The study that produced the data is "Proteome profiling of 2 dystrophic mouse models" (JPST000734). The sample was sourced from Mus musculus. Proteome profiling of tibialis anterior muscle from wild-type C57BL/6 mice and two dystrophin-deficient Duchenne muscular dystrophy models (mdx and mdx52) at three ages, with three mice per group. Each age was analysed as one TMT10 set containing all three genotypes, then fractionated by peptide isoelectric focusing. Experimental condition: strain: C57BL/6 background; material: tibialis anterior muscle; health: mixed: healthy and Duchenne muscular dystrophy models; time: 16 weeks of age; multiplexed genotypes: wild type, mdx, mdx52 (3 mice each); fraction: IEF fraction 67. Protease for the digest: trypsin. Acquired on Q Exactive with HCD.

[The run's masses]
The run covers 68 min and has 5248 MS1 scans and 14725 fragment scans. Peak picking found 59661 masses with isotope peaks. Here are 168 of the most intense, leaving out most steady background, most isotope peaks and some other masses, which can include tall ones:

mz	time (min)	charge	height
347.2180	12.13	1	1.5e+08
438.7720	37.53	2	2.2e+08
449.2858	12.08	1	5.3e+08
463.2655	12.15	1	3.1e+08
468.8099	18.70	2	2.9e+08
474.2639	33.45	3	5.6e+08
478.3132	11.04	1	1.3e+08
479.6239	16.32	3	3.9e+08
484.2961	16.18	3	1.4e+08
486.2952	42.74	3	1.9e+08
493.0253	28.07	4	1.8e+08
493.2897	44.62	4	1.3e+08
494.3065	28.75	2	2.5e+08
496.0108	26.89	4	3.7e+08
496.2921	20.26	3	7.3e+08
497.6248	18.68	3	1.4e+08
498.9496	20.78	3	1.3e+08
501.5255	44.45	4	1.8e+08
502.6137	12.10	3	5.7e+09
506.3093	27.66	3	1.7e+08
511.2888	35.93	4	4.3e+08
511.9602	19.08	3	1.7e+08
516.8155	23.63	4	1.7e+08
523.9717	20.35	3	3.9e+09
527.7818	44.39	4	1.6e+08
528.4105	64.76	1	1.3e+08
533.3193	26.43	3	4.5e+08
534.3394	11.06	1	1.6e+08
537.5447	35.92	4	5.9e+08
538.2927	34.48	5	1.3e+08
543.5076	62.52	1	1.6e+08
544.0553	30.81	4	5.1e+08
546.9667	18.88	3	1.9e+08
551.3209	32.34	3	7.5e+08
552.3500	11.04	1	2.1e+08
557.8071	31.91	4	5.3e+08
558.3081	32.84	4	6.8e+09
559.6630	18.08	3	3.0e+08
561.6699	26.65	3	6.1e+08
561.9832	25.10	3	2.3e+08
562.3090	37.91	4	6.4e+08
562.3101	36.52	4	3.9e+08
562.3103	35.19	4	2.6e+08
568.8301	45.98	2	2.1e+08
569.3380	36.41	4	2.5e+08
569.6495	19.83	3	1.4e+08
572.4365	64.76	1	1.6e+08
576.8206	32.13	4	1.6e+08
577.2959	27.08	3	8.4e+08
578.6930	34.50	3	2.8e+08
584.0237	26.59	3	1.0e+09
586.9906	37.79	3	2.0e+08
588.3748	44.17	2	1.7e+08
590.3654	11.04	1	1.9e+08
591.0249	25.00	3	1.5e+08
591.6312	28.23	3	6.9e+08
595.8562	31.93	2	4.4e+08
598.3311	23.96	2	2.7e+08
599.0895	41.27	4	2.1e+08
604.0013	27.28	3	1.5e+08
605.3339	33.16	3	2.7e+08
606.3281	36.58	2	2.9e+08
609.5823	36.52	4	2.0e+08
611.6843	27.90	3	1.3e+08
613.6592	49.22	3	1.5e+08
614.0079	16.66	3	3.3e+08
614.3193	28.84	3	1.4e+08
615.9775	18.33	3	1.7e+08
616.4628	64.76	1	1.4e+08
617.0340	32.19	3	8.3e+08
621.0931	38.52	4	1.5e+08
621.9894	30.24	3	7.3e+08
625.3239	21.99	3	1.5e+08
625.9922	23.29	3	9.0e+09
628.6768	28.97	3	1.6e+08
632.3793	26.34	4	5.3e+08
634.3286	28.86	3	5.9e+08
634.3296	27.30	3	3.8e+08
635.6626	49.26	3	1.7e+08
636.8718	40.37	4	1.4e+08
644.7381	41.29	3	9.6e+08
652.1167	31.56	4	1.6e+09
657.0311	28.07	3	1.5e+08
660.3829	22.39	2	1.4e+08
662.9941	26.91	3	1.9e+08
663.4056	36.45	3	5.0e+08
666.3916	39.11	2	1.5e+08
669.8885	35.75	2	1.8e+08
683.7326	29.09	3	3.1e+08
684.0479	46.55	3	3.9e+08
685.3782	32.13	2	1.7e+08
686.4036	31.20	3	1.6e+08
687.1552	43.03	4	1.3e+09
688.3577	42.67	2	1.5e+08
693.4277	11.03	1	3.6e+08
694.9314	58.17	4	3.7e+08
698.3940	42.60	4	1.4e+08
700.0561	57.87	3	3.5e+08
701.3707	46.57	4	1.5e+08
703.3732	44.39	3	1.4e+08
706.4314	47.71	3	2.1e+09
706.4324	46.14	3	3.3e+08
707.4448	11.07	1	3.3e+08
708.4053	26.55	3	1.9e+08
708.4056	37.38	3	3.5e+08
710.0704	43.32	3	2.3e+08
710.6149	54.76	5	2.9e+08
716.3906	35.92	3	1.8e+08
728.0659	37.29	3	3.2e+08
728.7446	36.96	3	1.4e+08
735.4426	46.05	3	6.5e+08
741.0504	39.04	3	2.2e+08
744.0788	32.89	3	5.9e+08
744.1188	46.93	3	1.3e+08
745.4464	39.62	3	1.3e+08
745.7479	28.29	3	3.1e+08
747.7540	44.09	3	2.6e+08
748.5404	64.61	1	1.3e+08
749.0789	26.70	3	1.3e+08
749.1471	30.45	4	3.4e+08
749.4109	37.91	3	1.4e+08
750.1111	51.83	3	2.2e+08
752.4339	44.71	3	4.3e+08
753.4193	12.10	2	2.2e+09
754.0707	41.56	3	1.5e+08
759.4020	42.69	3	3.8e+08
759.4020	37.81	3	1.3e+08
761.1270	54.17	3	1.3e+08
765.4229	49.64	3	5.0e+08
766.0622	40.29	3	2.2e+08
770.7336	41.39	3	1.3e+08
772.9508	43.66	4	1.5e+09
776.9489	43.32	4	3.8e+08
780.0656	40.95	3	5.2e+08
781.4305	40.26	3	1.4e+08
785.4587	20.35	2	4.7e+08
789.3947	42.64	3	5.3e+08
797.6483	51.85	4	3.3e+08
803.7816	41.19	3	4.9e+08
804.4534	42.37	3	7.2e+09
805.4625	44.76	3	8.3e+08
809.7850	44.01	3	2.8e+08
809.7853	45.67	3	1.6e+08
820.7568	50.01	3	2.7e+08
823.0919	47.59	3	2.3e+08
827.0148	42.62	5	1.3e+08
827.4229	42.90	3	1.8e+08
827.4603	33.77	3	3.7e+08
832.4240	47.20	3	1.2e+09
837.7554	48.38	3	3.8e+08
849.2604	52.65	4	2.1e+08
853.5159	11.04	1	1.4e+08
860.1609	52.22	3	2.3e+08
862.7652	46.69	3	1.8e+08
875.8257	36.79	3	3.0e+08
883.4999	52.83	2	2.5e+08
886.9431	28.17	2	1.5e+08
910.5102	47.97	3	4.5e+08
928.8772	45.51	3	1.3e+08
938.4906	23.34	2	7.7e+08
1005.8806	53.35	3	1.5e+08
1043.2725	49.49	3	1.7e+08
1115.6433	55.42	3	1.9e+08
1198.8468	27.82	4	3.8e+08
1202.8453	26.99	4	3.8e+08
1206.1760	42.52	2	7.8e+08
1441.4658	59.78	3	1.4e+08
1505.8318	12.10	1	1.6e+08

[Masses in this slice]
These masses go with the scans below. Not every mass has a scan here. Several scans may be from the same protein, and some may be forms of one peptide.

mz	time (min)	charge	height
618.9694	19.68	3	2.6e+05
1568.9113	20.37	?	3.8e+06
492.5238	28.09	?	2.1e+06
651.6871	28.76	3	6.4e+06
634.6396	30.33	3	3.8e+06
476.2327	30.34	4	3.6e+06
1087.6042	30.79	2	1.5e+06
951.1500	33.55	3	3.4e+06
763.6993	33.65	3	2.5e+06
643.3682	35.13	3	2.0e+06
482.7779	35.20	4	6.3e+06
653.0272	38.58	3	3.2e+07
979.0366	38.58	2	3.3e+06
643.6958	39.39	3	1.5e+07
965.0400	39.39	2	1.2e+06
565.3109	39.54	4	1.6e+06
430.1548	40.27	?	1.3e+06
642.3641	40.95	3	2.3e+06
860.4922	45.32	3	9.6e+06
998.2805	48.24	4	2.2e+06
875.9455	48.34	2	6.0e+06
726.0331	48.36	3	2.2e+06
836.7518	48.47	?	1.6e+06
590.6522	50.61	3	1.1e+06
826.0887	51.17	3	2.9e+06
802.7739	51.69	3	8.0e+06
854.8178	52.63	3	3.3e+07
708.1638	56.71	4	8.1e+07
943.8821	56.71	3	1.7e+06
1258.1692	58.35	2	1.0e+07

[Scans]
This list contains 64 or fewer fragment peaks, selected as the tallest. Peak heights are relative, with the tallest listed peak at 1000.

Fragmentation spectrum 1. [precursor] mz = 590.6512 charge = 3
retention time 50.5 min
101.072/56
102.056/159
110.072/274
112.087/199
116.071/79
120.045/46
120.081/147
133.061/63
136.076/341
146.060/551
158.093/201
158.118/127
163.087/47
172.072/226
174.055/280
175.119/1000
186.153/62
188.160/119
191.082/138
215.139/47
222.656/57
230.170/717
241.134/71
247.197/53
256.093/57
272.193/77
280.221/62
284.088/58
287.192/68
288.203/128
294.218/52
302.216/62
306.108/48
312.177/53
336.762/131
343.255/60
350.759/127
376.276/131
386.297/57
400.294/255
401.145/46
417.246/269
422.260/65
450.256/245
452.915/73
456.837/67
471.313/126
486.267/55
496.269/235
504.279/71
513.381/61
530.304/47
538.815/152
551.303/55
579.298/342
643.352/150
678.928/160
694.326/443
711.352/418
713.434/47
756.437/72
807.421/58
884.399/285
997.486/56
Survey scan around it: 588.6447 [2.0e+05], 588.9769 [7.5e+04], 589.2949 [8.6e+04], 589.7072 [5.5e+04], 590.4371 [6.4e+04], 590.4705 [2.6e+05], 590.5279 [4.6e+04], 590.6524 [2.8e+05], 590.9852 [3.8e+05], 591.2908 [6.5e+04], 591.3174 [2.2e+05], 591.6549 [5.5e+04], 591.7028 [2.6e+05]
Annotated peaks: 175.12 (y1) | 222.66 (y3^2+) | 538.82 (y8^2+) | 287.19 (b1) | 450.26 (b2) | 579.30 (b3) | 694.33 (b4) | 884.40 (b5) | 997.49 (b6) | 158.09 (y1-NH3) | 643.35 (y5-NH3) | 756.44 (y6-NH3) | 530.30 (y8-NH3^2+) | 422.26 (a2) | 551.30 (a3) | 486.27 (internal-SEIR) | 504.28 (internal-W[Trp->Kynurenin]LLS) | 102.06 (imm. E) | 112.09 (imm. R-NH3) | 136.08 (imm. Y) | 230.17 (intact tag)
Plausible peptides:
1. [TMT6plex]-GYEDW[Trp->Kynurenin]LLSEIRR	0.90

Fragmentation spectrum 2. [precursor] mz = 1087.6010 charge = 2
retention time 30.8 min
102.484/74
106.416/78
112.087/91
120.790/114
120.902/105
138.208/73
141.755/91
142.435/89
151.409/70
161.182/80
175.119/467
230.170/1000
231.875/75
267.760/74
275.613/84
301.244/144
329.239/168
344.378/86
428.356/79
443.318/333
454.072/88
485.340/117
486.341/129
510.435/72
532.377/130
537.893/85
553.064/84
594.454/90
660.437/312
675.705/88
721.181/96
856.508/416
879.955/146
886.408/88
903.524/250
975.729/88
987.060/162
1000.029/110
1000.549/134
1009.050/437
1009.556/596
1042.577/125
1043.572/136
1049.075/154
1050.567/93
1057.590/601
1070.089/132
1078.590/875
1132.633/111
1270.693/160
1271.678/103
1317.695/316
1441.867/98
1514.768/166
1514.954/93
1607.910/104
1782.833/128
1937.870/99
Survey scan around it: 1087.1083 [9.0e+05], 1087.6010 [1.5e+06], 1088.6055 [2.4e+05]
Annotated peaks: 175.12 (y1) | 532.38 (y2) | 660.44 (y3) | 903.52 (y5) | 1317.70 (y9) | 329.24 (b1) | 485.34 (b2) | 856.51 (b5) | 1042.58 (b7) | 1270.69 (b9) | 301.24 (a1) | 1078.59 (p-NH3^2+) | 112.09 (imm. R-NH3) | 230.17 (intact tag) | 1043.57 (b7 M+1)
Plausible peptides:
1. [TMT6plex]-VRELEGEVENEQK[TMT6plex]R via the M+1 peak	0.65

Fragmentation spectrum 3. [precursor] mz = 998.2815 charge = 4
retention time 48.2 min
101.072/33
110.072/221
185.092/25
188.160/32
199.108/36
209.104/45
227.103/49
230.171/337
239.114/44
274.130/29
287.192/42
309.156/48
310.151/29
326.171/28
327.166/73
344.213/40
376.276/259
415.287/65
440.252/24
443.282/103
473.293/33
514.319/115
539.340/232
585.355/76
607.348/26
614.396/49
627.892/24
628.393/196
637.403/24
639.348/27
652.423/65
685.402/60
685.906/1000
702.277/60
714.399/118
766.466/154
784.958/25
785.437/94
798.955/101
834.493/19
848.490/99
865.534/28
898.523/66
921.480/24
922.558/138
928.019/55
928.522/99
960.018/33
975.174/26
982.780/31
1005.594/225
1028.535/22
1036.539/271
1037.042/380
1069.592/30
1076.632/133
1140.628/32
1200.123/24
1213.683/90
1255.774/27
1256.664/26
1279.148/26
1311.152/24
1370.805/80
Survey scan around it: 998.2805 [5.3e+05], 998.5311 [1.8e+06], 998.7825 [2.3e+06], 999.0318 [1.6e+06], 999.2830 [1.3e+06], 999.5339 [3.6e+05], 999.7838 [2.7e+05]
Annotated peaks: 376.28 (y1) | 539.34 (y2) | 652.42 (y3) | 766.47 (y4) | 865.53 (y5) | 922.56 (y6) | 1069.59 (y7) | 1140.63 (y8) | 639.35 (y9^2+) | 960.02 (y15^2+) | 287.19 (b1) | 344.21 (b2) | 443.28 (b3) | 514.32 (b4) | 585.36 (b5) | 714.40 (b6) | 785.44 (b7) | 898.52 (b8) | 1255.77 (b9) | 628.39 (b9^2+) | 1370.81 (b10) | 685.91 (b10^2+) | 798.96 (b12^2+) | 848.49 (b13^2+) | 1036.54 (b16^2+) | 1005.59 (y7-CH4SO) | 1076.63 (y8-CH4SO) | 1213.68 (y9-CH4SO) | 607.35 (y9-CH4SO^2+) | 928.02 (y15-CH4SO^2+) | 415.29 (a3) | 199.11 (internal-PT) | 209.10 (internal-HA) | 227.10 (internal-PE) | 239.11 (internal-TH) | 309.16 (internal-PTQ-H2O) | 310.15 (internal-THA) | 326.17 (internal-PEV) | 327.17 (internal-PTQ) | 440.25 (internal-PTQL) | 473.29 (internal-K[TMT6plex]D) | 702.28 (internal-PEVC[Carbamidomethyl]TD) | 101.07 (imm. Q) | 110.07 (imm. H) | 230.17 (intact tag) | 928.52 (y15-CH4SO^2+ M+1) | 1037.04 (b16^2+ M+1)
Plausible peptides:
1. [TMT6plex]-GGVAAEALK[TMT6plex]DPEVC[Carbamidomethyl]TDPTQLTTHAM[Oxidation]GVNIYK[TMT6plex]	0.99

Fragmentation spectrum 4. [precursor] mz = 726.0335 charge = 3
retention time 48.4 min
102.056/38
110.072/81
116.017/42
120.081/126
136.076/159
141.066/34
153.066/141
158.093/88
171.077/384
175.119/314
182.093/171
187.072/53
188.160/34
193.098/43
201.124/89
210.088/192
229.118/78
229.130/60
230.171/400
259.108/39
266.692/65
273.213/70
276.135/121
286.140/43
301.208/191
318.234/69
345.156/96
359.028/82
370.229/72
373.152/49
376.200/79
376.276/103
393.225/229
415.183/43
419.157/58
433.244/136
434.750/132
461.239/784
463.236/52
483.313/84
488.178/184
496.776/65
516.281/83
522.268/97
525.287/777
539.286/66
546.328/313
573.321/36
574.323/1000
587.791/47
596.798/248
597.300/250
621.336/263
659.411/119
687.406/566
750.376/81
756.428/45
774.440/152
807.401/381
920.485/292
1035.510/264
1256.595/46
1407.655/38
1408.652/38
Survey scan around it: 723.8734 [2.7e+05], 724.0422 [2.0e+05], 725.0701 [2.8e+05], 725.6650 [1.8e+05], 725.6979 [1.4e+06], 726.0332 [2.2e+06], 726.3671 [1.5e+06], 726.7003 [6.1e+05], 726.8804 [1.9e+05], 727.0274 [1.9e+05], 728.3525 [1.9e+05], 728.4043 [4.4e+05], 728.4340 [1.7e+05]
Annotated peaks: 175.12 (y1) | 393.23 (y3) | 522.27 (y4) | 621.34 (y5) | 750.38 (y6) | 807.40 (y7) | 920.49 (y8) | 1035.51 (y9) | 301.21 (b1) | 461.24 (b2) | 574.32 (b3) | 687.41 (b4) | 774.44 (b5) | 1256.60 (b9) | 158.09 (y1-NH3) | 229.13 (y2-NH3) | 376.20 (y3-NH3) | 756.43 (b5-H2O) | 273.21 (a1) | 433.24 (a2) | 546.33 (a3) | 659.41 (a4) | 187.07 (internal-GE) | 201.12 (internal-IS) | 229.12 (internal-DL) | 286.14 (internal-DLG) | 415.18 (internal-DLGE) | 102.06 (imm. E) | 120.08 (imm. F) | 136.08 (imm. Y) | 230.17 (intact tag)
Plausible peptides:
1. [TMT6plex]-AC[Carbamidomethyl]LISM[Oxidation]GYDLGEVEFAR	0.90

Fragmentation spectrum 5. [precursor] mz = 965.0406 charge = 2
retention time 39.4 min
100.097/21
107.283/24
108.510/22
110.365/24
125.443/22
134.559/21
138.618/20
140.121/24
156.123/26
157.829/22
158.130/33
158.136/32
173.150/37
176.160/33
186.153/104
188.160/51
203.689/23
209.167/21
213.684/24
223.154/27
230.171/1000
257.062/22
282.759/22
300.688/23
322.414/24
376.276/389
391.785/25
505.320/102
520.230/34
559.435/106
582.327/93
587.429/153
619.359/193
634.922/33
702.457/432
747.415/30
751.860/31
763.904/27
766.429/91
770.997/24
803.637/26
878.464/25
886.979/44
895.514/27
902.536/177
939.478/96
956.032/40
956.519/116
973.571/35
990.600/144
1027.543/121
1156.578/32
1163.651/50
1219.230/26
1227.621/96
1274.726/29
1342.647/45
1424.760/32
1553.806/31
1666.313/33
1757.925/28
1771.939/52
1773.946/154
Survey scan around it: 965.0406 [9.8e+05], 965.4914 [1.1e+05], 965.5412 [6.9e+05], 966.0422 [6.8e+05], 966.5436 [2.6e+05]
Annotated peaks: 376.28 (y1) | 505.32 (y2) | 619.36 (y3) | 766.43 (y4) | 1027.54 (y6) | 1156.58 (y7) | 1227.62 (y8) | 1342.65 (y9) | 587.43 (b1) | 702.46 (b2) | 902.54 (b4) | 973.57 (b5) | 1163.65 (b6) | 582.33 (b6^2+) | 1424.76 (b8) | 1553.81 (b9) | 939.48 (y5-NH3) | 559.44 (a1) | 956.03 (p-H2O^2+) | 230.17 (intact tag)
Plausible peptides:
1. [TMT6plex]-K[TMT6plex]DAEAW[Trp->Kynurenin]FNEK[TMT6plex]	0.90

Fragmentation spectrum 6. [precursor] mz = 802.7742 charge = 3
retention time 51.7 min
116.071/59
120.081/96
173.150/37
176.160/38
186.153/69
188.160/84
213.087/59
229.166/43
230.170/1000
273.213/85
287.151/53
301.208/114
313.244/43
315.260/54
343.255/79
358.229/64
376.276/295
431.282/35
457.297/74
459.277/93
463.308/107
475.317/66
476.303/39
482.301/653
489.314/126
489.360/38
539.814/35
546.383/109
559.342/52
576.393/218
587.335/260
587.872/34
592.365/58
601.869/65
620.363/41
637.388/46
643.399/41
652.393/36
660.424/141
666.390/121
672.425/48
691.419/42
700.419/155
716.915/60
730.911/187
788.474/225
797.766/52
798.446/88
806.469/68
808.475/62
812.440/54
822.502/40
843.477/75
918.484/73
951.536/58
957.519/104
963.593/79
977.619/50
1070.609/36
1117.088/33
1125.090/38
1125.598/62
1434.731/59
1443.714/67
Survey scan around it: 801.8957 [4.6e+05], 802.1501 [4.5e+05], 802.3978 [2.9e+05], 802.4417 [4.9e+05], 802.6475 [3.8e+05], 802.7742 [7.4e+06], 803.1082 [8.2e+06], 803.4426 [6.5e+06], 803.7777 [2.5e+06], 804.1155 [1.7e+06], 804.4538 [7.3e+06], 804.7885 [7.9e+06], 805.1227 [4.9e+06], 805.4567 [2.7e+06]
Annotated peaks: 376.28 (y1) | 489.36 (y2) | 546.38 (y3) | 660.42 (y4) | 963.59 (y6) | 482.30 (y6^2+) | 539.81 (y7^2+) | 301.21 (b1) | 358.23 (b2) | 459.28 (b3) | 587.34 (b4) | 700.42 (b5) | 843.48 (b6) | 957.52 (b7) | 1070.61 (b8) | 1443.71 (b11) | 643.40 (y4-NH3) | 273.21 (a1) | 431.28 (a3) | 559.34 (a4) | 672.43 (a5) | 120.08 (imm. F) | 230.17 (intact tag)
Plausible peptides:
1. [TMT6plex]-AGTQIE[Methyl]NIEEDFRNGLK[TMT6plex]	0.90

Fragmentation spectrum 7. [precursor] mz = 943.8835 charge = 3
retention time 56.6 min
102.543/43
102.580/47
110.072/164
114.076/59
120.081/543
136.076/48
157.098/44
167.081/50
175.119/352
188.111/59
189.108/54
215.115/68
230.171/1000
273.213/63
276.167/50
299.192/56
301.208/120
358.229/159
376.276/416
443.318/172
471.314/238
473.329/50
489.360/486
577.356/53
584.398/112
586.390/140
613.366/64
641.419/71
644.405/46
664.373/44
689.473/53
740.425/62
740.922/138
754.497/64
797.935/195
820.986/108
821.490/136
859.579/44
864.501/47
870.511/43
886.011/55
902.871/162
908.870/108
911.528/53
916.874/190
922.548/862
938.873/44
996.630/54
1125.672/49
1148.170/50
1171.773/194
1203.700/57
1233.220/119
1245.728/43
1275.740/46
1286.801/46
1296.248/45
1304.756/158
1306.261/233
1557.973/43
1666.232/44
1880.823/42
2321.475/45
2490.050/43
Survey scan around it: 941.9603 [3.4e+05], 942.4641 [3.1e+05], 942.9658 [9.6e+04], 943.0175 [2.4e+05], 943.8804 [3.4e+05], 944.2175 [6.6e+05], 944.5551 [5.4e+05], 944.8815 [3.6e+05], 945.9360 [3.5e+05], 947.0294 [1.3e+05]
Annotated peaks: 175.12 (y1) | 276.17 (y2) | 1171.77 (y8) | 586.39 (y8^2+) | 1286.80 (y9) | 301.21 (b1) | 358.23 (b2) | 471.31 (b3) | 584.40 (b4) | 641.42 (b5) | 754.50 (b6) | 996.63 (b8) | 1125.67 (b9) | 613.37 (y5-NH3) | 273.21 (a1) | 443.32 (a3) | 922.55 (p-CH4SO^3+) | 230.17 (intact tag)
Plausible peptides:
1. [TMT6plex]-AGLLGLLEEM[Oxidation]RDDK[TMT6plex]LAQLITR	0.99

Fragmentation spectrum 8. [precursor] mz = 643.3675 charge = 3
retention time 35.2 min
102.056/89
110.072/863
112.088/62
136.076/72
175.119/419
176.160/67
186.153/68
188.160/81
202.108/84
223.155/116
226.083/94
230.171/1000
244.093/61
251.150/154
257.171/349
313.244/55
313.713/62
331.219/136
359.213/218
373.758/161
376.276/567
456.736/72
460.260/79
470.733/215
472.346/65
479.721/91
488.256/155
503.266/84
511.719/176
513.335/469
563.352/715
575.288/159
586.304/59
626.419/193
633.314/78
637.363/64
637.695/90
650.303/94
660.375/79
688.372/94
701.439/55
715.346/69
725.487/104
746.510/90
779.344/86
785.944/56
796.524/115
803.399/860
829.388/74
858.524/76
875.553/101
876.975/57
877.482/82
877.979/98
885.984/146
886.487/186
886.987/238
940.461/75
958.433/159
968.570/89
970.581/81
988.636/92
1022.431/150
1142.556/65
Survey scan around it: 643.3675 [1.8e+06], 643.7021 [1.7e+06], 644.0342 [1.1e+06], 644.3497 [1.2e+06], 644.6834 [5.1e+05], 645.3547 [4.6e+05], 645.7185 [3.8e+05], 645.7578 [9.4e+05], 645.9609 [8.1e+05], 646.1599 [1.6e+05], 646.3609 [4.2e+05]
Annotated peaks: 175.12 (y1) | 746.51 (y4) | 373.76 (y4^2+) | 875.55 (y5) | 988.64 (y6) | 563.35 (y7^2+) | 359.21 (b1) | 488.26 (b2) | 575.29 (b3) | 688.37 (b4) | 803.40 (b5) | 940.46 (b6) | 470.73 (b6^2+) | 858.52 (y5-NH3) | 633.31 (b9-H2O^2+) | 331.22 (a1) | 460.26 (a2) | 660.38 (a4) | 637.36 (p-H2O^3+) | 637.70 (p-NH3^3+) | 223.16 (internal-HL-CO) | 251.15 (internal-HL) | 701.44 (internal-ETLK[TMT6plex]) | 102.06 (imm. E) | 110.07 (imm. H) | 112.09 (imm. R-NH3) | 230.17 (intact tag)
Plausible peptides:
1. [TMT6plex]-EESLDHLETLK[TMT6plex]R	0.99

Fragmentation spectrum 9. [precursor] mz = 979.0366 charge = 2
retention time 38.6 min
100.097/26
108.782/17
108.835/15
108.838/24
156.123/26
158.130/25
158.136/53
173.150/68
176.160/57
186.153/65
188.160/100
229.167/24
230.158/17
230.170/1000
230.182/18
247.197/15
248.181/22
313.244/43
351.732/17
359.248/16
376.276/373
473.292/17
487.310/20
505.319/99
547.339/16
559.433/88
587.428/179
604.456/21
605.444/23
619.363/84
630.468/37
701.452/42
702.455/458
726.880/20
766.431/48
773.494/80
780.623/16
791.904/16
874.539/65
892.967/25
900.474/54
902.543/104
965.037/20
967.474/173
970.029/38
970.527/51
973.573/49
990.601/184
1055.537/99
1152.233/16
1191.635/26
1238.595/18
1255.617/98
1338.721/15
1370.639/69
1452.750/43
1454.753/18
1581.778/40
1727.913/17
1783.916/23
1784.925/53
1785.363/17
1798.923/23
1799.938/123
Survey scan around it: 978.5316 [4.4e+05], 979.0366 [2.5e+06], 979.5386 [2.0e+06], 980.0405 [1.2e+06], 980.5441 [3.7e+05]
Relative to scan 5, this peptide measures about 27.99 Da heavier. Recurring here: that scan's b1, b2, b4, b5, y1, y2, y3 and y4. Moved by the same mass: scan 5's b6 to 1191.64, b8 to 1452.75, y6 to 1055.54, y8 to 1255.62, y9 to 1370.64.
Annotated peaks: 376.28 (y1) | 505.32 (y2) | 619.36 (y3) | 766.43 (y4) | 1055.54 (y6) | 1255.62 (y8) | 1370.64 (y9) | 587.43 (b1) | 702.46 (b2) | 773.49 (b3) | 902.54 (b4) | 973.57 (b5) | 1191.64 (b6) | 1338.72 (b7) | 1452.75 (b8) | 726.88 (b8^2+) | 359.25 (y1-NH3) | 487.31 (y2-H2O) | 967.47 (y5-NH3) | 1238.60 (y8-NH3) | 559.43 (a1) | 874.54 (a4) | 970.03 (p-H2O^2+) | 970.53 (p-NH3^2+) | 230.17 (intact tag)
Plausible peptides:
1. [TMT6plex]-K[TMT6plex]DAEAW[Dioxidation]FNEK[TMT6plex]	0.90

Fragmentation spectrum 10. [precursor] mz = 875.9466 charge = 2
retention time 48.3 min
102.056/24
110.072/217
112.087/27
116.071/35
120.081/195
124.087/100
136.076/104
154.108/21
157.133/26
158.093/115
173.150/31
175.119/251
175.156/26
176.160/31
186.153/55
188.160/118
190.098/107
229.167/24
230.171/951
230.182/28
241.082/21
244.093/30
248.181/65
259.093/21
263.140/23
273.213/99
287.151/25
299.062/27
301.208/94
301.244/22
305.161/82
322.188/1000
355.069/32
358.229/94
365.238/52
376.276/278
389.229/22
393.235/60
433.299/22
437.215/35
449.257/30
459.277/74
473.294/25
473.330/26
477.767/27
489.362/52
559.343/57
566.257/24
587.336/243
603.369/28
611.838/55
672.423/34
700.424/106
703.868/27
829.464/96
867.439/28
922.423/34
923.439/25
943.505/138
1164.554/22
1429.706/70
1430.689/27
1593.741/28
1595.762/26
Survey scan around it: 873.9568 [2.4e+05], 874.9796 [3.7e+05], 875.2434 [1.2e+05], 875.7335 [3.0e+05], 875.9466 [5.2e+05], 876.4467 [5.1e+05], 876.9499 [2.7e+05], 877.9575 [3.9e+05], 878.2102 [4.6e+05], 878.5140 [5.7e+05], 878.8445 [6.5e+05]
Relative to scan 6, this peptide measures about 655.42 Da lighter. Recurring here: scan 6's b1, b2, b3, b4 and b5.
Annotated peaks: 175.12 (y1) | 322.19 (y2) | 437.22 (y3) | 566.26 (y4) | 922.42 (y7) | 1164.55 (y9) | 301.21 (b1) | 358.23 (b2) | 459.28 (b3) | 587.34 (b4) | 700.42 (b5) | 829.46 (b6) | 943.51 (b7) | 1429.71 (b11) | 158.09 (y1-NH3) | 305.16 (y2-NH3) | 273.21 (a1) | 559.34 (a4) | 672.42 (a5) | 867.44 (p-NH3^2+) | 241.08 (internal-EE-H2O) | 244.09 (internal-EN) | 259.09 (internal-EE) | 102.06 (imm. E) | 112.09 (imm. R-NH3) | 120.08 (imm. F) | 230.17 (intact tag)
Plausible peptides:
1. [TMT6plex]-AGTQIENIEEDFR	0.99

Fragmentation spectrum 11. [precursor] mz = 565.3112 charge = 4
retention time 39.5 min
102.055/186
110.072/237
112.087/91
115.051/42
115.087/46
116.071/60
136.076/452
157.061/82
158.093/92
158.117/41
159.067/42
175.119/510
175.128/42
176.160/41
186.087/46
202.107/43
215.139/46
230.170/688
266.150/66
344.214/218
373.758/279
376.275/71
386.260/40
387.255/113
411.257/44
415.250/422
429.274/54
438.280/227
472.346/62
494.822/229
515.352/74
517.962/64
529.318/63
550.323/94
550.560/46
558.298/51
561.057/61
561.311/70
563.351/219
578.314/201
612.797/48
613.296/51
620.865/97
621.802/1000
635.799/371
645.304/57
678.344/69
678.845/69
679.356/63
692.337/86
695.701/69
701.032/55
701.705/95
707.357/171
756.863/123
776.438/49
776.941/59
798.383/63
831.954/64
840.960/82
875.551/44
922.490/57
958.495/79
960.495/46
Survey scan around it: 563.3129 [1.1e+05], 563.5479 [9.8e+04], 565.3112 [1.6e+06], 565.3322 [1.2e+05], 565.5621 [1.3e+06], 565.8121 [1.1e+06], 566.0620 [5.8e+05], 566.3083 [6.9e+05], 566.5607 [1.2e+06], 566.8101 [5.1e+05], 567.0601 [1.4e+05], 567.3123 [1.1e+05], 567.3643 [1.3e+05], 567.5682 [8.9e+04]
Annotated peaks: 175.12 (y1) | 373.76 (y4^2+) | 875.55 (y5) | 438.28 (y5^2+) | 494.82 (y6^2+) | 563.35 (y7^2+) | 620.87 (y8^2+) | 776.44 (y11^2+) | 517.96 (y11^3+) | 840.96 (y12^2+) | 922.49 (y13^2+) | 344.21 (b1) | 415.25 (b2) | 578.31 (b3) | 707.36 (b4) | 635.80 (b9^2+) | 692.34 (b10^2+) | 756.86 (b11^2+) | 158.09 (y1-NH3) | 515.35 (y2-NH3) | 429.27 (y5-H2O^2+) | 831.95 (y12-H2O^2+) | 798.38 (b12-H2O^2+) | 387.26 (a2) | 550.32 (a3) | 561.06 (p-NH3^4+) | 215.14 (internal-TL) | 102.06 (imm. E) | 110.07 (imm. H) | 112.09 (imm. R-NH3) | 136.08 (imm. Y) | 230.17 (intact tag) | 561.31 (p-NH3^4+ M+1) | 776.94 (y11^2+ M+1)
Plausible peptides:
1. [TMT6plex]-NAYEES[Dehydrated]LDHLETLK[TMT6plex]R	0.45
2. [TMT6plex]-NAYEE[Dehydrated]SLDHLETLK[TMT6plex]R	0.30
3. [TMT6plex]-NAYEESLD[Dehydrated]HLETLK[TMT6plex]R	0.15
Same sequence; the site is what is uncertain.

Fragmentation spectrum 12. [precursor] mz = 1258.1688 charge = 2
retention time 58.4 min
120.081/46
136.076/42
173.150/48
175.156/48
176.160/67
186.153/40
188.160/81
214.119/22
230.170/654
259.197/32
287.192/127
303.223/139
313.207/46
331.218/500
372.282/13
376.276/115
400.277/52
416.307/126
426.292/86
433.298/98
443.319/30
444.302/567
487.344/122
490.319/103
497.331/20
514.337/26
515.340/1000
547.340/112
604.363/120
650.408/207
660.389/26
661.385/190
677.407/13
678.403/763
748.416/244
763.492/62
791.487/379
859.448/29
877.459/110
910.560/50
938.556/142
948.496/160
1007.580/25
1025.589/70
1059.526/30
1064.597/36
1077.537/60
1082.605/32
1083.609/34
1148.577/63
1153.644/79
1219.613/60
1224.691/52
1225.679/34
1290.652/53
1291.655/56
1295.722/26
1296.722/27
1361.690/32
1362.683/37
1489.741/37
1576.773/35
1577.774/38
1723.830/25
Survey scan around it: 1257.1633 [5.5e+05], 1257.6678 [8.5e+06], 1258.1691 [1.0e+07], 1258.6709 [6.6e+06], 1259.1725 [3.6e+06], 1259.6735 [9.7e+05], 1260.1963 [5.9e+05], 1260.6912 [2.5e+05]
Annotated peaks: none
Plausible peptides: unassigned

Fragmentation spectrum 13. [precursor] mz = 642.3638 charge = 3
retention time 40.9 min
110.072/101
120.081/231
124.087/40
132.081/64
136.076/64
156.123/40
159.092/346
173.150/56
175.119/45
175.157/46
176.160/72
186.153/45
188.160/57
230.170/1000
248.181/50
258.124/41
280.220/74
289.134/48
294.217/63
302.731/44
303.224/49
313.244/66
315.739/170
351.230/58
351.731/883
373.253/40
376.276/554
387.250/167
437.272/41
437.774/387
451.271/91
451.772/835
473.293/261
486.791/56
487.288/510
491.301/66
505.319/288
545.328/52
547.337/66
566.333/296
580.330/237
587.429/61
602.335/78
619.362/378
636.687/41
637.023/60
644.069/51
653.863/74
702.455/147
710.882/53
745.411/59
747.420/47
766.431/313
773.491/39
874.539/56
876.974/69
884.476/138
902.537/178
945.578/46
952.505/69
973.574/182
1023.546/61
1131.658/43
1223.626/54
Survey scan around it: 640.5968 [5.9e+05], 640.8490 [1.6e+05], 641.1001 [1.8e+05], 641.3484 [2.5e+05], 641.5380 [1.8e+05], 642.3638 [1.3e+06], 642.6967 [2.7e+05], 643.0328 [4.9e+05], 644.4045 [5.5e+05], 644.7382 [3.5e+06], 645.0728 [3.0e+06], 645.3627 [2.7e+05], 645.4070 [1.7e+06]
Relative to scan 5, this peptide measures about 4.00 Da lighter. The peaks in common include that scan's b1, b2, b4, b5, y1, y2, y3 and y4. Shifted by that mass, divided by the ion's charge: scan 5's b6^2+ to 580.33, y6 to 1023.55, y8 to 1223.63.
Annotated peaks: 376.28 (y1) | 505.32 (y2) | 619.36 (y3) | 766.43 (y4) | 952.51 (y5) | 1023.55 (y6) | 1223.63 (y8) | 587.43 (b1) | 294.22 (b1^2+) | 702.46 (b2) | 351.73 (b2^2+) | 773.49 (b3) | 387.25 (b3^2+) | 902.54 (b4) | 451.77 (b4^2+) | 973.57 (b5) | 487.29 (b5^2+) | 580.33 (b6^2+) | 653.86 (b7^2+) | 710.88 (b8^2+) | 602.34 (y3-NH3) | 874.54 (a4) | 945.58 (a5) | 636.69 (p-NH3^3+) | 258.12 (internal-AW) | 120.08 (imm. F) | 159.09 (imm. W) | 230.17 (intact tag) | 637.02 (p-NH3^3+ M+1)
Plausible peptides:
1. [TMT6plex]-K[TMT6plex]DAEAWFNEK[TMT6plex]	0.99

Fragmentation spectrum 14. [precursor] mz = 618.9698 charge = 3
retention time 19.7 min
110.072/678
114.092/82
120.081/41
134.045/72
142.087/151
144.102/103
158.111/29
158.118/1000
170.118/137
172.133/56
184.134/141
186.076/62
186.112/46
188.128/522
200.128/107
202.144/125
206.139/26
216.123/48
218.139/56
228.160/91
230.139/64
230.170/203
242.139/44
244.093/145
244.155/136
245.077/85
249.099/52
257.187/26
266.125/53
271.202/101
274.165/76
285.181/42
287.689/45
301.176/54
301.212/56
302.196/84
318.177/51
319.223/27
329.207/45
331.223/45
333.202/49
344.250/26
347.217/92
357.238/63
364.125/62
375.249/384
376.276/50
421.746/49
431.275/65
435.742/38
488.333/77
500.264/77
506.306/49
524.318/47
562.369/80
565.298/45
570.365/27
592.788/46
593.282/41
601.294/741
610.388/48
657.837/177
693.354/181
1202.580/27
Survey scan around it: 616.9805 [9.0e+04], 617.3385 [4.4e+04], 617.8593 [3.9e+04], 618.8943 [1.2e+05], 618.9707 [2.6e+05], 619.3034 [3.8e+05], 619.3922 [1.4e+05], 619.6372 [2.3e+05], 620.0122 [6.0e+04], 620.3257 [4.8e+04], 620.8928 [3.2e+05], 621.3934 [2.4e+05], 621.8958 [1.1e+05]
Annotated peaks: 134.05 (y1) | 435.74 (b5^2+) | 500.26 (b6^2+) | 601.29 (b8^2+) | 657.84 (b9^2+) | 693.35 (b10^2+) | 244.09 (y2-H2O) | 245.08 (y2-NH3) | 506.31 (b2-NH3) | 318.18 (b3-NH3^2+) | 110.07 (imm. H) | 120.08 (imm. F) | 230.17 (intact tag)
Plausible peptides:
1. [TMT6plex]-RHEAFESDLAAHQD	0.65

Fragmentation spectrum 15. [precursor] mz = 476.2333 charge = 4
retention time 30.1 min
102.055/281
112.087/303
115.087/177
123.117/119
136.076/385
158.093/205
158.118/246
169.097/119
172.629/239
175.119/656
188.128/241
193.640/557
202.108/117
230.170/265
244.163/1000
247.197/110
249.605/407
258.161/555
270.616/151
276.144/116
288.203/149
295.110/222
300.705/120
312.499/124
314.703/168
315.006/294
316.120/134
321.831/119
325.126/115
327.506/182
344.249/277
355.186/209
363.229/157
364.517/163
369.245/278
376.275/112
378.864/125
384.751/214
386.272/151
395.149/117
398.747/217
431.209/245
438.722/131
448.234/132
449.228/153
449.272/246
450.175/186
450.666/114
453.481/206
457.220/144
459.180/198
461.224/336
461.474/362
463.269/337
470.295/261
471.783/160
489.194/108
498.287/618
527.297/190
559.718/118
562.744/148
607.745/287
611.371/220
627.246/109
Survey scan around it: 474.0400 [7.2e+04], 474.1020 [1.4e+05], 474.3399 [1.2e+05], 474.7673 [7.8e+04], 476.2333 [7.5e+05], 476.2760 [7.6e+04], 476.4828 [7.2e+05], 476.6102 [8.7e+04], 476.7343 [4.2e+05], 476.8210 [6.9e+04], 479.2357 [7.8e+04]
Annotated peaks: 175.12 (y1) | 288.20 (y2) | 448.23 (y3) | 489.19 (y7^2+) | 386.27 (b1) | 193.64 (b1^2+) | 258.16 (b2^2+) | 314.70 (b3^2+) | 363.23 (b4^2+) | 398.75 (b5^2+) | 463.27 (b6^2+) | 527.30 (b7^2+) | 158.09 (y1-NH3) | 431.21 (y3-NH3) | 498.29 (b2-NH3) | 611.37 (b3-NH3) | 102.06 (imm. E) | 112.09 (imm. R-NH3) | 136.08 (imm. Y) | 230.17 (intact tag)
Plausible peptides:
1. [TMT6plex]-RELPAEQAEYC[Carbamidomethyl]IR plus a calcium ion in place of two protons (+37.947 Da), site not determined	0.90

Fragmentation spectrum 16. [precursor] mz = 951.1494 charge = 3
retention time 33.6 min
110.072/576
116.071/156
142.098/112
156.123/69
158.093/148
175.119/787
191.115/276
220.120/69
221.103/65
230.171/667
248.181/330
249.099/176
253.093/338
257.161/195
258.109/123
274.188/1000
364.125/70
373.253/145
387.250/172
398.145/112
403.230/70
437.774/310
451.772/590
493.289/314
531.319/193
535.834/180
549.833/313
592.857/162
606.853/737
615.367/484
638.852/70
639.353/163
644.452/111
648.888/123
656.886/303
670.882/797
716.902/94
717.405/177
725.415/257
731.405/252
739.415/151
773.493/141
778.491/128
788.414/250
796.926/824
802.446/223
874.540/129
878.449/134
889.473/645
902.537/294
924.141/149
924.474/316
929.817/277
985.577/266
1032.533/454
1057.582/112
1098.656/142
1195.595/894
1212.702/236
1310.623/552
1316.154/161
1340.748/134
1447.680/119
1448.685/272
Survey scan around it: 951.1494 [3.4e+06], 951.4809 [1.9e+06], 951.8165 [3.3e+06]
Annotated peaks: 175.12 (y1) | 274.19 (y2) | 403.23 (y3) | 731.41 (y6) | 802.45 (y7) | 889.47 (y8) | 1032.53 (y9) | 1195.60 (y10) | 1310.62 (y11) | 1447.68 (y12) | 644.45 (b2) | 773.49 (b3) | 387.25 (b3^2+) | 902.54 (b4) | 451.77 (b4^2+) | 638.85 (b7^2+) | 158.09 (y1-NH3) | 257.16 (y2-NH3) | 985.58 (b5-CH4SO) | 1098.66 (b6-CH4SO) | 1212.70 (b7-CH4SO) | 874.54 (a4) | 929.82 (p-CH4SO^3+) | 110.07 (imm. H) | 230.17 (intact tag)
Plausible peptides:
1. [TMT6plex]-GK[TMT6plex]EEM[Oxidation]LNQHDYE[Methyl]SASLQEVR	0.90

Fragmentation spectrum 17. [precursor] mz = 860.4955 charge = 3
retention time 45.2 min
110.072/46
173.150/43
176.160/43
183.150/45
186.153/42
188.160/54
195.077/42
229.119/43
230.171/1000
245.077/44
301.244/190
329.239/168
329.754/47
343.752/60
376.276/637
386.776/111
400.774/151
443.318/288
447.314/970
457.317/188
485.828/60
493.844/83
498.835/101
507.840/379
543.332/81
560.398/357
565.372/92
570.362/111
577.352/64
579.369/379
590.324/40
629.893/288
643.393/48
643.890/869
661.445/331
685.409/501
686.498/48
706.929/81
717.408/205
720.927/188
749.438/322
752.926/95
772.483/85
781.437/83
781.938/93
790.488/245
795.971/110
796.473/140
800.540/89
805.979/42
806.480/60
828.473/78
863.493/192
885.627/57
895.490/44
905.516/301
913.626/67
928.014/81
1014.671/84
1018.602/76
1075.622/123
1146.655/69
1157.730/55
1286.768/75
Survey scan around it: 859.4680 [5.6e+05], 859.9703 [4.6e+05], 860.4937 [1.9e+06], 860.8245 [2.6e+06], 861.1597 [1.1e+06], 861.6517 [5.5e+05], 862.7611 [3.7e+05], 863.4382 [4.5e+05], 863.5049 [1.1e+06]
Annotated peaks: 376.28 (y1) | 447.31 (y2) | 560.40 (y3) | 661.45 (y4) | 790.49 (y5) | 905.52 (y6) | 1018.60 (y7) | 1075.62 (y8) | 1146.66 (y9) | 329.24 (b1) | 686.50 (b2) | 343.75 (b2^2+) | 800.54 (b3) | 400.77 (b3^2+) | 913.63 (b4) | 457.32 (b4^2+) | 1014.67 (b5) | 507.84 (b5^2+) | 1157.73 (b6) | 579.37 (b6^2+) | 1286.77 (b7) | 643.89 (b7^2+) | 717.41 (b8^2+) | 752.93 (b9^2+) | 781.44 (b10^2+) | 895.49 (b12^2+) | 772.48 (y5-H2O) | 498.84 (b5-H2O^2+) | 570.36 (b6-H2O^2+) | 301.24 (a1) | 885.63 (a4) | 229.12 (internal-LD) | 245.08 (internal-DE) | 230.17 (intact tag) | 781.94 (b10^2+ M+1)
Plausible peptides:
1. [TMT6plex]-VK[TMT6plex]NLTE[Methyl]EM[Oxidation]AGLDETIAK[TMT6plex]	0.90

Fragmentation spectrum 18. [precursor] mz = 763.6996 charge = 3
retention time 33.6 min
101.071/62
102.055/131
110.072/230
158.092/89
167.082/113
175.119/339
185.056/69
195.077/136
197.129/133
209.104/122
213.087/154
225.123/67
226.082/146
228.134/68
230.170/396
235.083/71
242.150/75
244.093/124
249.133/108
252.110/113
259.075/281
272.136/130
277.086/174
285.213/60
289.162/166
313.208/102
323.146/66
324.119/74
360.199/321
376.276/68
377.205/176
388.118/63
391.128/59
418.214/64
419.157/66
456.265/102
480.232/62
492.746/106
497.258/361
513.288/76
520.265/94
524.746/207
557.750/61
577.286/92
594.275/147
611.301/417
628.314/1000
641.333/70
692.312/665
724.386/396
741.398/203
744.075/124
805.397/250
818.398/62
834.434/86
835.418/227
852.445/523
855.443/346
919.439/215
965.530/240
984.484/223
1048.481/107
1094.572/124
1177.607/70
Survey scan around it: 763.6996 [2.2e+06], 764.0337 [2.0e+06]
Annotated peaks: 175.12 (y1) | 289.16 (y2) | 377.21 (b1) | 520.27 (b2) | 577.29 (b3) | 692.31 (b4) | 805.40 (b5) | 919.44 (b6) | 1048.48 (b7) | 158.09 (y1-NH3) | 272.14 (y2-NH3) | 456.27 (b2-CH4SO) | 513.29 (b3-CH4SO) | 628.31 (b4-CH4SO) | 741.40 (b5-CH4SO) | 855.44 (b6-CH4SO) | 984.48 (b7-CH4SO) | 101.07 (imm. Q) | 102.06 (imm. E) | 110.07 (imm. H) | 230.17 (intact tag)
Plausible peptides:
1. [TMT6plex]-M[Oxidation]E[Methyl]GDLNEMEIQLNHSNR	0.90

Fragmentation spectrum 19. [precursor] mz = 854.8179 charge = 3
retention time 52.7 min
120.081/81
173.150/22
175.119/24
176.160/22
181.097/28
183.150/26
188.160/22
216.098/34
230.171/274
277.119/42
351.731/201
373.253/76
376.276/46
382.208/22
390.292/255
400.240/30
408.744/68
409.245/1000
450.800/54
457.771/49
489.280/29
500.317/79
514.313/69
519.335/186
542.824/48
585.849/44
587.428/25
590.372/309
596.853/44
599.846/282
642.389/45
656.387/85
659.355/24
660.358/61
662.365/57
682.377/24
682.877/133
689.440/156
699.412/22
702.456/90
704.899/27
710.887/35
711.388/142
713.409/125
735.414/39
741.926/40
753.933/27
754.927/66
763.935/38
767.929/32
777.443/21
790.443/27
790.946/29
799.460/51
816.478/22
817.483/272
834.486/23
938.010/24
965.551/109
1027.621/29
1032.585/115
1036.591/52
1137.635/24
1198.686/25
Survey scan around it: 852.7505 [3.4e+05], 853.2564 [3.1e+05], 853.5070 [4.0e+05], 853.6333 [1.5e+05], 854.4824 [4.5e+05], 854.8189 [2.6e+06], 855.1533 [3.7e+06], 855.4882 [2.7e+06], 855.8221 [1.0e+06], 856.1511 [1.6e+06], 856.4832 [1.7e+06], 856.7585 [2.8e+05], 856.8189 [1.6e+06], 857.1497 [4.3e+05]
Annotated peaks: 376.28 (y1) | 519.34 (y2) | 590.37 (y3) | 689.44 (y4) | 965.55 (y6) | 1036.59 (y7) | 1137.64 (y8) | 587.43 (b1) | 702.46 (b2) | 351.73 (b2^2+) | 817.48 (b3) | 409.25 (b3^2+) | 457.77 (b4^2+) | 1027.62 (b5) | 514.31 (b5^2+) | 542.82 (b6^2+) | 1198.69 (b7) | 599.85 (b7^2+) | 656.39 (b8^2+) | 713.41 (b9^2+) | 763.94 (b10^2+) | 400.24 (b3-H2O^2+) | 704.90 (b9-NH3^2+) | 754.93 (b10-H2O^2+) | 790.44 (b11-H2O^2+) | 790.95 (b11-NH3^2+) | 216.10 (internal-NT) | 277.12 (internal-FE) | 382.21 (internal-PIGN) | 120.08 (imm. F) | 230.17 (intact tag)
Plausible peptides:
1. [TMT6plex]-K[TMT6plex]DDPIGNLNTAFEVAE[Methyl]K[TMT6plex]	0.90

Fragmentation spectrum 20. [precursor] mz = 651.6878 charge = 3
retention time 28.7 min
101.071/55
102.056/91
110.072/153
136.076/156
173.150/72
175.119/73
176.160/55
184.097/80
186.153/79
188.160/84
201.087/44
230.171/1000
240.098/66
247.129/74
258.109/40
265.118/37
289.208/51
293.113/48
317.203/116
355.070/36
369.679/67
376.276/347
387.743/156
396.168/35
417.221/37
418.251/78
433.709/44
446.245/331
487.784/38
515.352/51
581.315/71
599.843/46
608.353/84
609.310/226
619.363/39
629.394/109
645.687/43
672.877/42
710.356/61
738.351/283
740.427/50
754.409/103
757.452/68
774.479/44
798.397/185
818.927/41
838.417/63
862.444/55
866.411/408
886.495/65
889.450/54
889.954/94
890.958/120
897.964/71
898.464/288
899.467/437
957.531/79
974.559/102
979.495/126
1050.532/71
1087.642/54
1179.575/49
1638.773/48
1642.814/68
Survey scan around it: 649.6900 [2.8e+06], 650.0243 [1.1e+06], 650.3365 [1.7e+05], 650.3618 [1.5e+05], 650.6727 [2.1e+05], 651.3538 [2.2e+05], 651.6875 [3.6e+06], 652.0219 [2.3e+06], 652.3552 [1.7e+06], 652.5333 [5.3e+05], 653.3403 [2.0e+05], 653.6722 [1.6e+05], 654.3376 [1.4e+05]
Annotated peaks: 376.28 (y1) | 774.48 (y4) | 387.74 (y4^2+) | 974.56 (y6) | 487.78 (y6^2+) | 1087.64 (y7) | 608.35 (y8^2+) | 672.88 (y9^2+) | 754.41 (y10^2+) | 818.93 (y11^2+) | 317.20 (b1) | 446.25 (b2) | 609.31 (b3) | 738.35 (b4) | 866.41 (b5) | 979.50 (b6) | 1050.53 (b7) | 1179.58 (b8) | 515.35 (y2-NH3) | 629.39 (y3-NH3) | 757.45 (y4-NH3) | 886.50 (y5-NH3) | 957.53 (y6-NH3) | 599.84 (y8-NH3^2+) | 289.21 (a1) | 418.25 (a2) | 581.32 (a3) | 710.36 (a4) | 838.42 (a5) | 645.69 (p-H2O^3+) | 201.09 (internal-AE) | 240.10 (internal-EQ-H2O) | 258.11 (internal-EQ) | 265.12 (internal-Q[Deamidated]Y-CO) | 293.11 (internal-Q[Deamidated]Y) | 101.07 (imm. Q) | 102.06 (imm. E) | 136.08 (imm. Y) | 230.17 (intact tag)
Plausible peptides:
1. [TMT6plex]-SQ[Deamidated]YEQLAEQNRK[TMT6plex]	0.99

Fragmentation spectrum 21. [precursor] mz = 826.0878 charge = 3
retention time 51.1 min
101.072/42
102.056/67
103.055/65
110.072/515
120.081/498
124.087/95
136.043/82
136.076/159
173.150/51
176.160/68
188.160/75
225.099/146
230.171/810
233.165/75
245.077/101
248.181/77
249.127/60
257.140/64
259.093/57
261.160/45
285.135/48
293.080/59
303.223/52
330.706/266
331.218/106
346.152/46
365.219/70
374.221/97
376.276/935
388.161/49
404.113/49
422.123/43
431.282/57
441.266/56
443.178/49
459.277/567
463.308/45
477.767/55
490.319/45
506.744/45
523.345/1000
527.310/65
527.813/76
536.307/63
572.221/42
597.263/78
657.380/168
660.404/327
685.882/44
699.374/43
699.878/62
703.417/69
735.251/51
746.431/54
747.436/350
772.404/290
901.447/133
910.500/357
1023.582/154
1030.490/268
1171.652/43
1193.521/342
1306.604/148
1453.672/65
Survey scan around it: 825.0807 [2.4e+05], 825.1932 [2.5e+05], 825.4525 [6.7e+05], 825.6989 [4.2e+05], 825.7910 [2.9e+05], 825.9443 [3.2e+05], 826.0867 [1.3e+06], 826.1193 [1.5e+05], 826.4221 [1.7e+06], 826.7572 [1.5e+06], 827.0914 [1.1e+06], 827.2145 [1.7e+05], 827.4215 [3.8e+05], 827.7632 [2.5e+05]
Annotated peaks: 376.28 (y1) | 523.35 (y2) | 660.40 (y3) | 330.71 (y3^2+) | 747.44 (y4) | 374.22 (y4^2+) | 910.50 (y5) | 1023.58 (y6) | 331.22 (b1) | 459.28 (b2) | 657.38 (b4) | 772.40 (b5) | 901.45 (b6) | 1030.49 (b7) | 1193.52 (b8) | 1306.60 (b9) | 1453.67 (b10) | 365.22 (y4-H2O^2+) | 441.27 (b2-H2O) | 303.22 (a1) | 431.28 (a2) | 225.10 (internal-SH) | 233.17 (internal-LF-CO) | 245.08 (internal-DE) | 257.14 (internal-HF-CO) | 259.09 (internal-EE) | 261.16 (internal-LF) | 285.14 (internal-HF) | 293.08 (internal-EM[Dioxidation]) | 388.16 (internal-YSH) | 404.11 (internal-EEM[Dioxidation]-H2O) | 422.12 (internal-EEM[Dioxidation]) | 443.18 (internal-PTDE) | 572.22 (internal-PTDEE) | 735.25 (internal-PTDEEM[Dioxidation]) | 101.07 (imm. Q) | 102.06 (imm. E) | 110.07 (imm. H) | 120.08 (imm. F) | 136.08 (imm. Y) | 230.17 (intact tag)
Plausible peptides:
1. [TMT6plex]-TQPTDEEM[Dioxidation]LFIYSHFK[TMT6plex]	0.90

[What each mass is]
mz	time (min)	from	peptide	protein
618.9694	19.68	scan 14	[TMT6plex]-RHEAFESDLAAHQD (uncertain)	Actn3, if the peptide is right
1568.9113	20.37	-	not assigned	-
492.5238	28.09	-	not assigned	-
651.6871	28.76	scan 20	[TMT6plex]-SQ[Deamidated]YEQLAEQNRK[TMT6plex]	KRT10 of Homo sapiens (or a close relative), a contaminant
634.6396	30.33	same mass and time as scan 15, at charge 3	[TMT6plex]-RELPAEQAEYC[Carbamidomethyl]IR with a calcium ion in place of two protons (+37.947 Da) (unlocalised)	Actn3
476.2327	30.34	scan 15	[TMT6plex]-RELPAEQAEYC[Carbamidomethyl]IR + a calcium ion in place of two protons (+37.947 Da) (site open)	Actn3
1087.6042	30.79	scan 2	[TMT6plex]-VRELEGEVENEQK[TMT6plex]R via the M+1 peak (uncertain)	Myh1 (or a close relative), if the peptide is right
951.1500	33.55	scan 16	[TMT6plex]-GK[TMT6plex]EEM[Oxidation]LNQHDYE[Methyl]SASLQEVR	Actn3
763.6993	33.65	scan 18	[TMT6plex]-M[Oxidation]E[Methyl]GDLNEMEIQLNHSNR	Myh1 (or a close relative)
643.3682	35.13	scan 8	[TMT6plex]-EESLDHLETLK[TMT6plex]R	Myh1
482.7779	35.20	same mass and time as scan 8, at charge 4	[TMT6plex]-EESLDHLETLK[TMT6plex]R	Myh1
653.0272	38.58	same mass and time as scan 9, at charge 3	[TMT6plex]-K[TMT6plex]DAEAW[Dioxidation]FNEK[TMT6plex]	KRT10 of Homo sapiens (or a close relative), a contaminant
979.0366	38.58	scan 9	[TMT6plex]-K[TMT6plex]DAEAW[Dioxidation]FNEK[TMT6plex]	KRT10 of Homo sapiens (or a close relative), a contaminant
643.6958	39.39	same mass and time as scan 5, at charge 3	[TMT6plex]-K[TMT6plex]DAEAW[Trp->Kynurenin]FNEK[TMT6plex]	KRT10 of Homo sapiens (or a close relative), a contaminant
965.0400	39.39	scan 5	[TMT6plex]-K[TMT6plex]DAEAW[Trp->Kynurenin]FNEK[TMT6plex]	KRT10 of Homo sapiens (or a close relative), a contaminant
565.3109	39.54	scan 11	[TMT6plex]-NAYEES[Dehydrated]LDHLETLK[TMT6plex]R (site uncertain)	Myh1
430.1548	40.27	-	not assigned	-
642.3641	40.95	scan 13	[TMT6plex]-K[TMT6plex]DAEAWFNEK[TMT6plex]	KRT10 of Homo sapiens (or a close relative), a contaminant
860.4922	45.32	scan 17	[TMT6plex]-VK[TMT6plex]NLTE[Methyl]EM[Oxidation]AGLDETIAK[TMT6plex]	Myh1 (or a close relative)
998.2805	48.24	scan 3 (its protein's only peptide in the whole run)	[TMT6plex]-GGVAAEALK[TMT6plex]DPEVC[Carbamidomethyl]TDPTQLTTHAM[Oxidation]GVNIYK[TMT6plex]	Mrpl54 (rests on one peptide)
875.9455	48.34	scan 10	[TMT6plex]-AGTQIENIEEDFR	Actn3 (or a close relative)
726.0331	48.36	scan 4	[TMT6plex]-AC[Carbamidomethyl]LISM[Oxidation]GYDLGEVEFAR	Actn3
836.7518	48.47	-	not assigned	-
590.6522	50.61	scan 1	[TMT6plex]-GYEDW[Trp->Kynurenin]LLSEIRR	Actn3
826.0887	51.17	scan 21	[TMT6plex]-TQPTDEEM[Dioxidation]LFIYSHFK[TMT6plex]	Dbi
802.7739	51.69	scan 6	[TMT6plex]-AGTQIE[Methyl]NIEEDFRNGLK[TMT6plex]	Actn3 (or a close relative)
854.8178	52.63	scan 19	[TMT6plex]-K[TMT6plex]DDPIGNLNTAFEVAE[Methyl]K[TMT6plex]	Actn3
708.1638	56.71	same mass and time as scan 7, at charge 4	[TMT6plex]-AGLLGLLEEM[Oxidation]RDDK[TMT6plex]LAQLITR	Myh1 (or a close relative)
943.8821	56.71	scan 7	[TMT6plex]-AGLLGLLEEM[Oxidation]RDDK[TMT6plex]LAQLITR	Myh1 (or a close relative)
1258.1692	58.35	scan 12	not assigned	-

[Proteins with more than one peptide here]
- Scans 1, 4, 6, 10, 15, 16 and 19: 7 peptides of Alpha-actinin-3 (Actn3, O88990). These scans cover residues 61-77, 211-227, 390-401, 425-444, 786-802 and 858-870 of its 900 residues. 2 of the peptides could also come from a close relative. Scan 14 may belong here too.
- Scans 5, 9, 13 and 20: 2 peptides of Keratin, type I cytoskeletal 10 (KRT10, P13645, Homo sapiens), a common contaminant. These scans cover residues 323-343 of its 584 residues.
- Scans 7, 8, 11, 17 and 18: 5 peptides of Myosin-1 (Myh1, Q5SX40). These scans cover residues 774-794, 982-998, 1493-1507 and 1625-1641 of its 1942 residues. 3 of the peptides could also come from a close relative. Scan 2 may belong here too.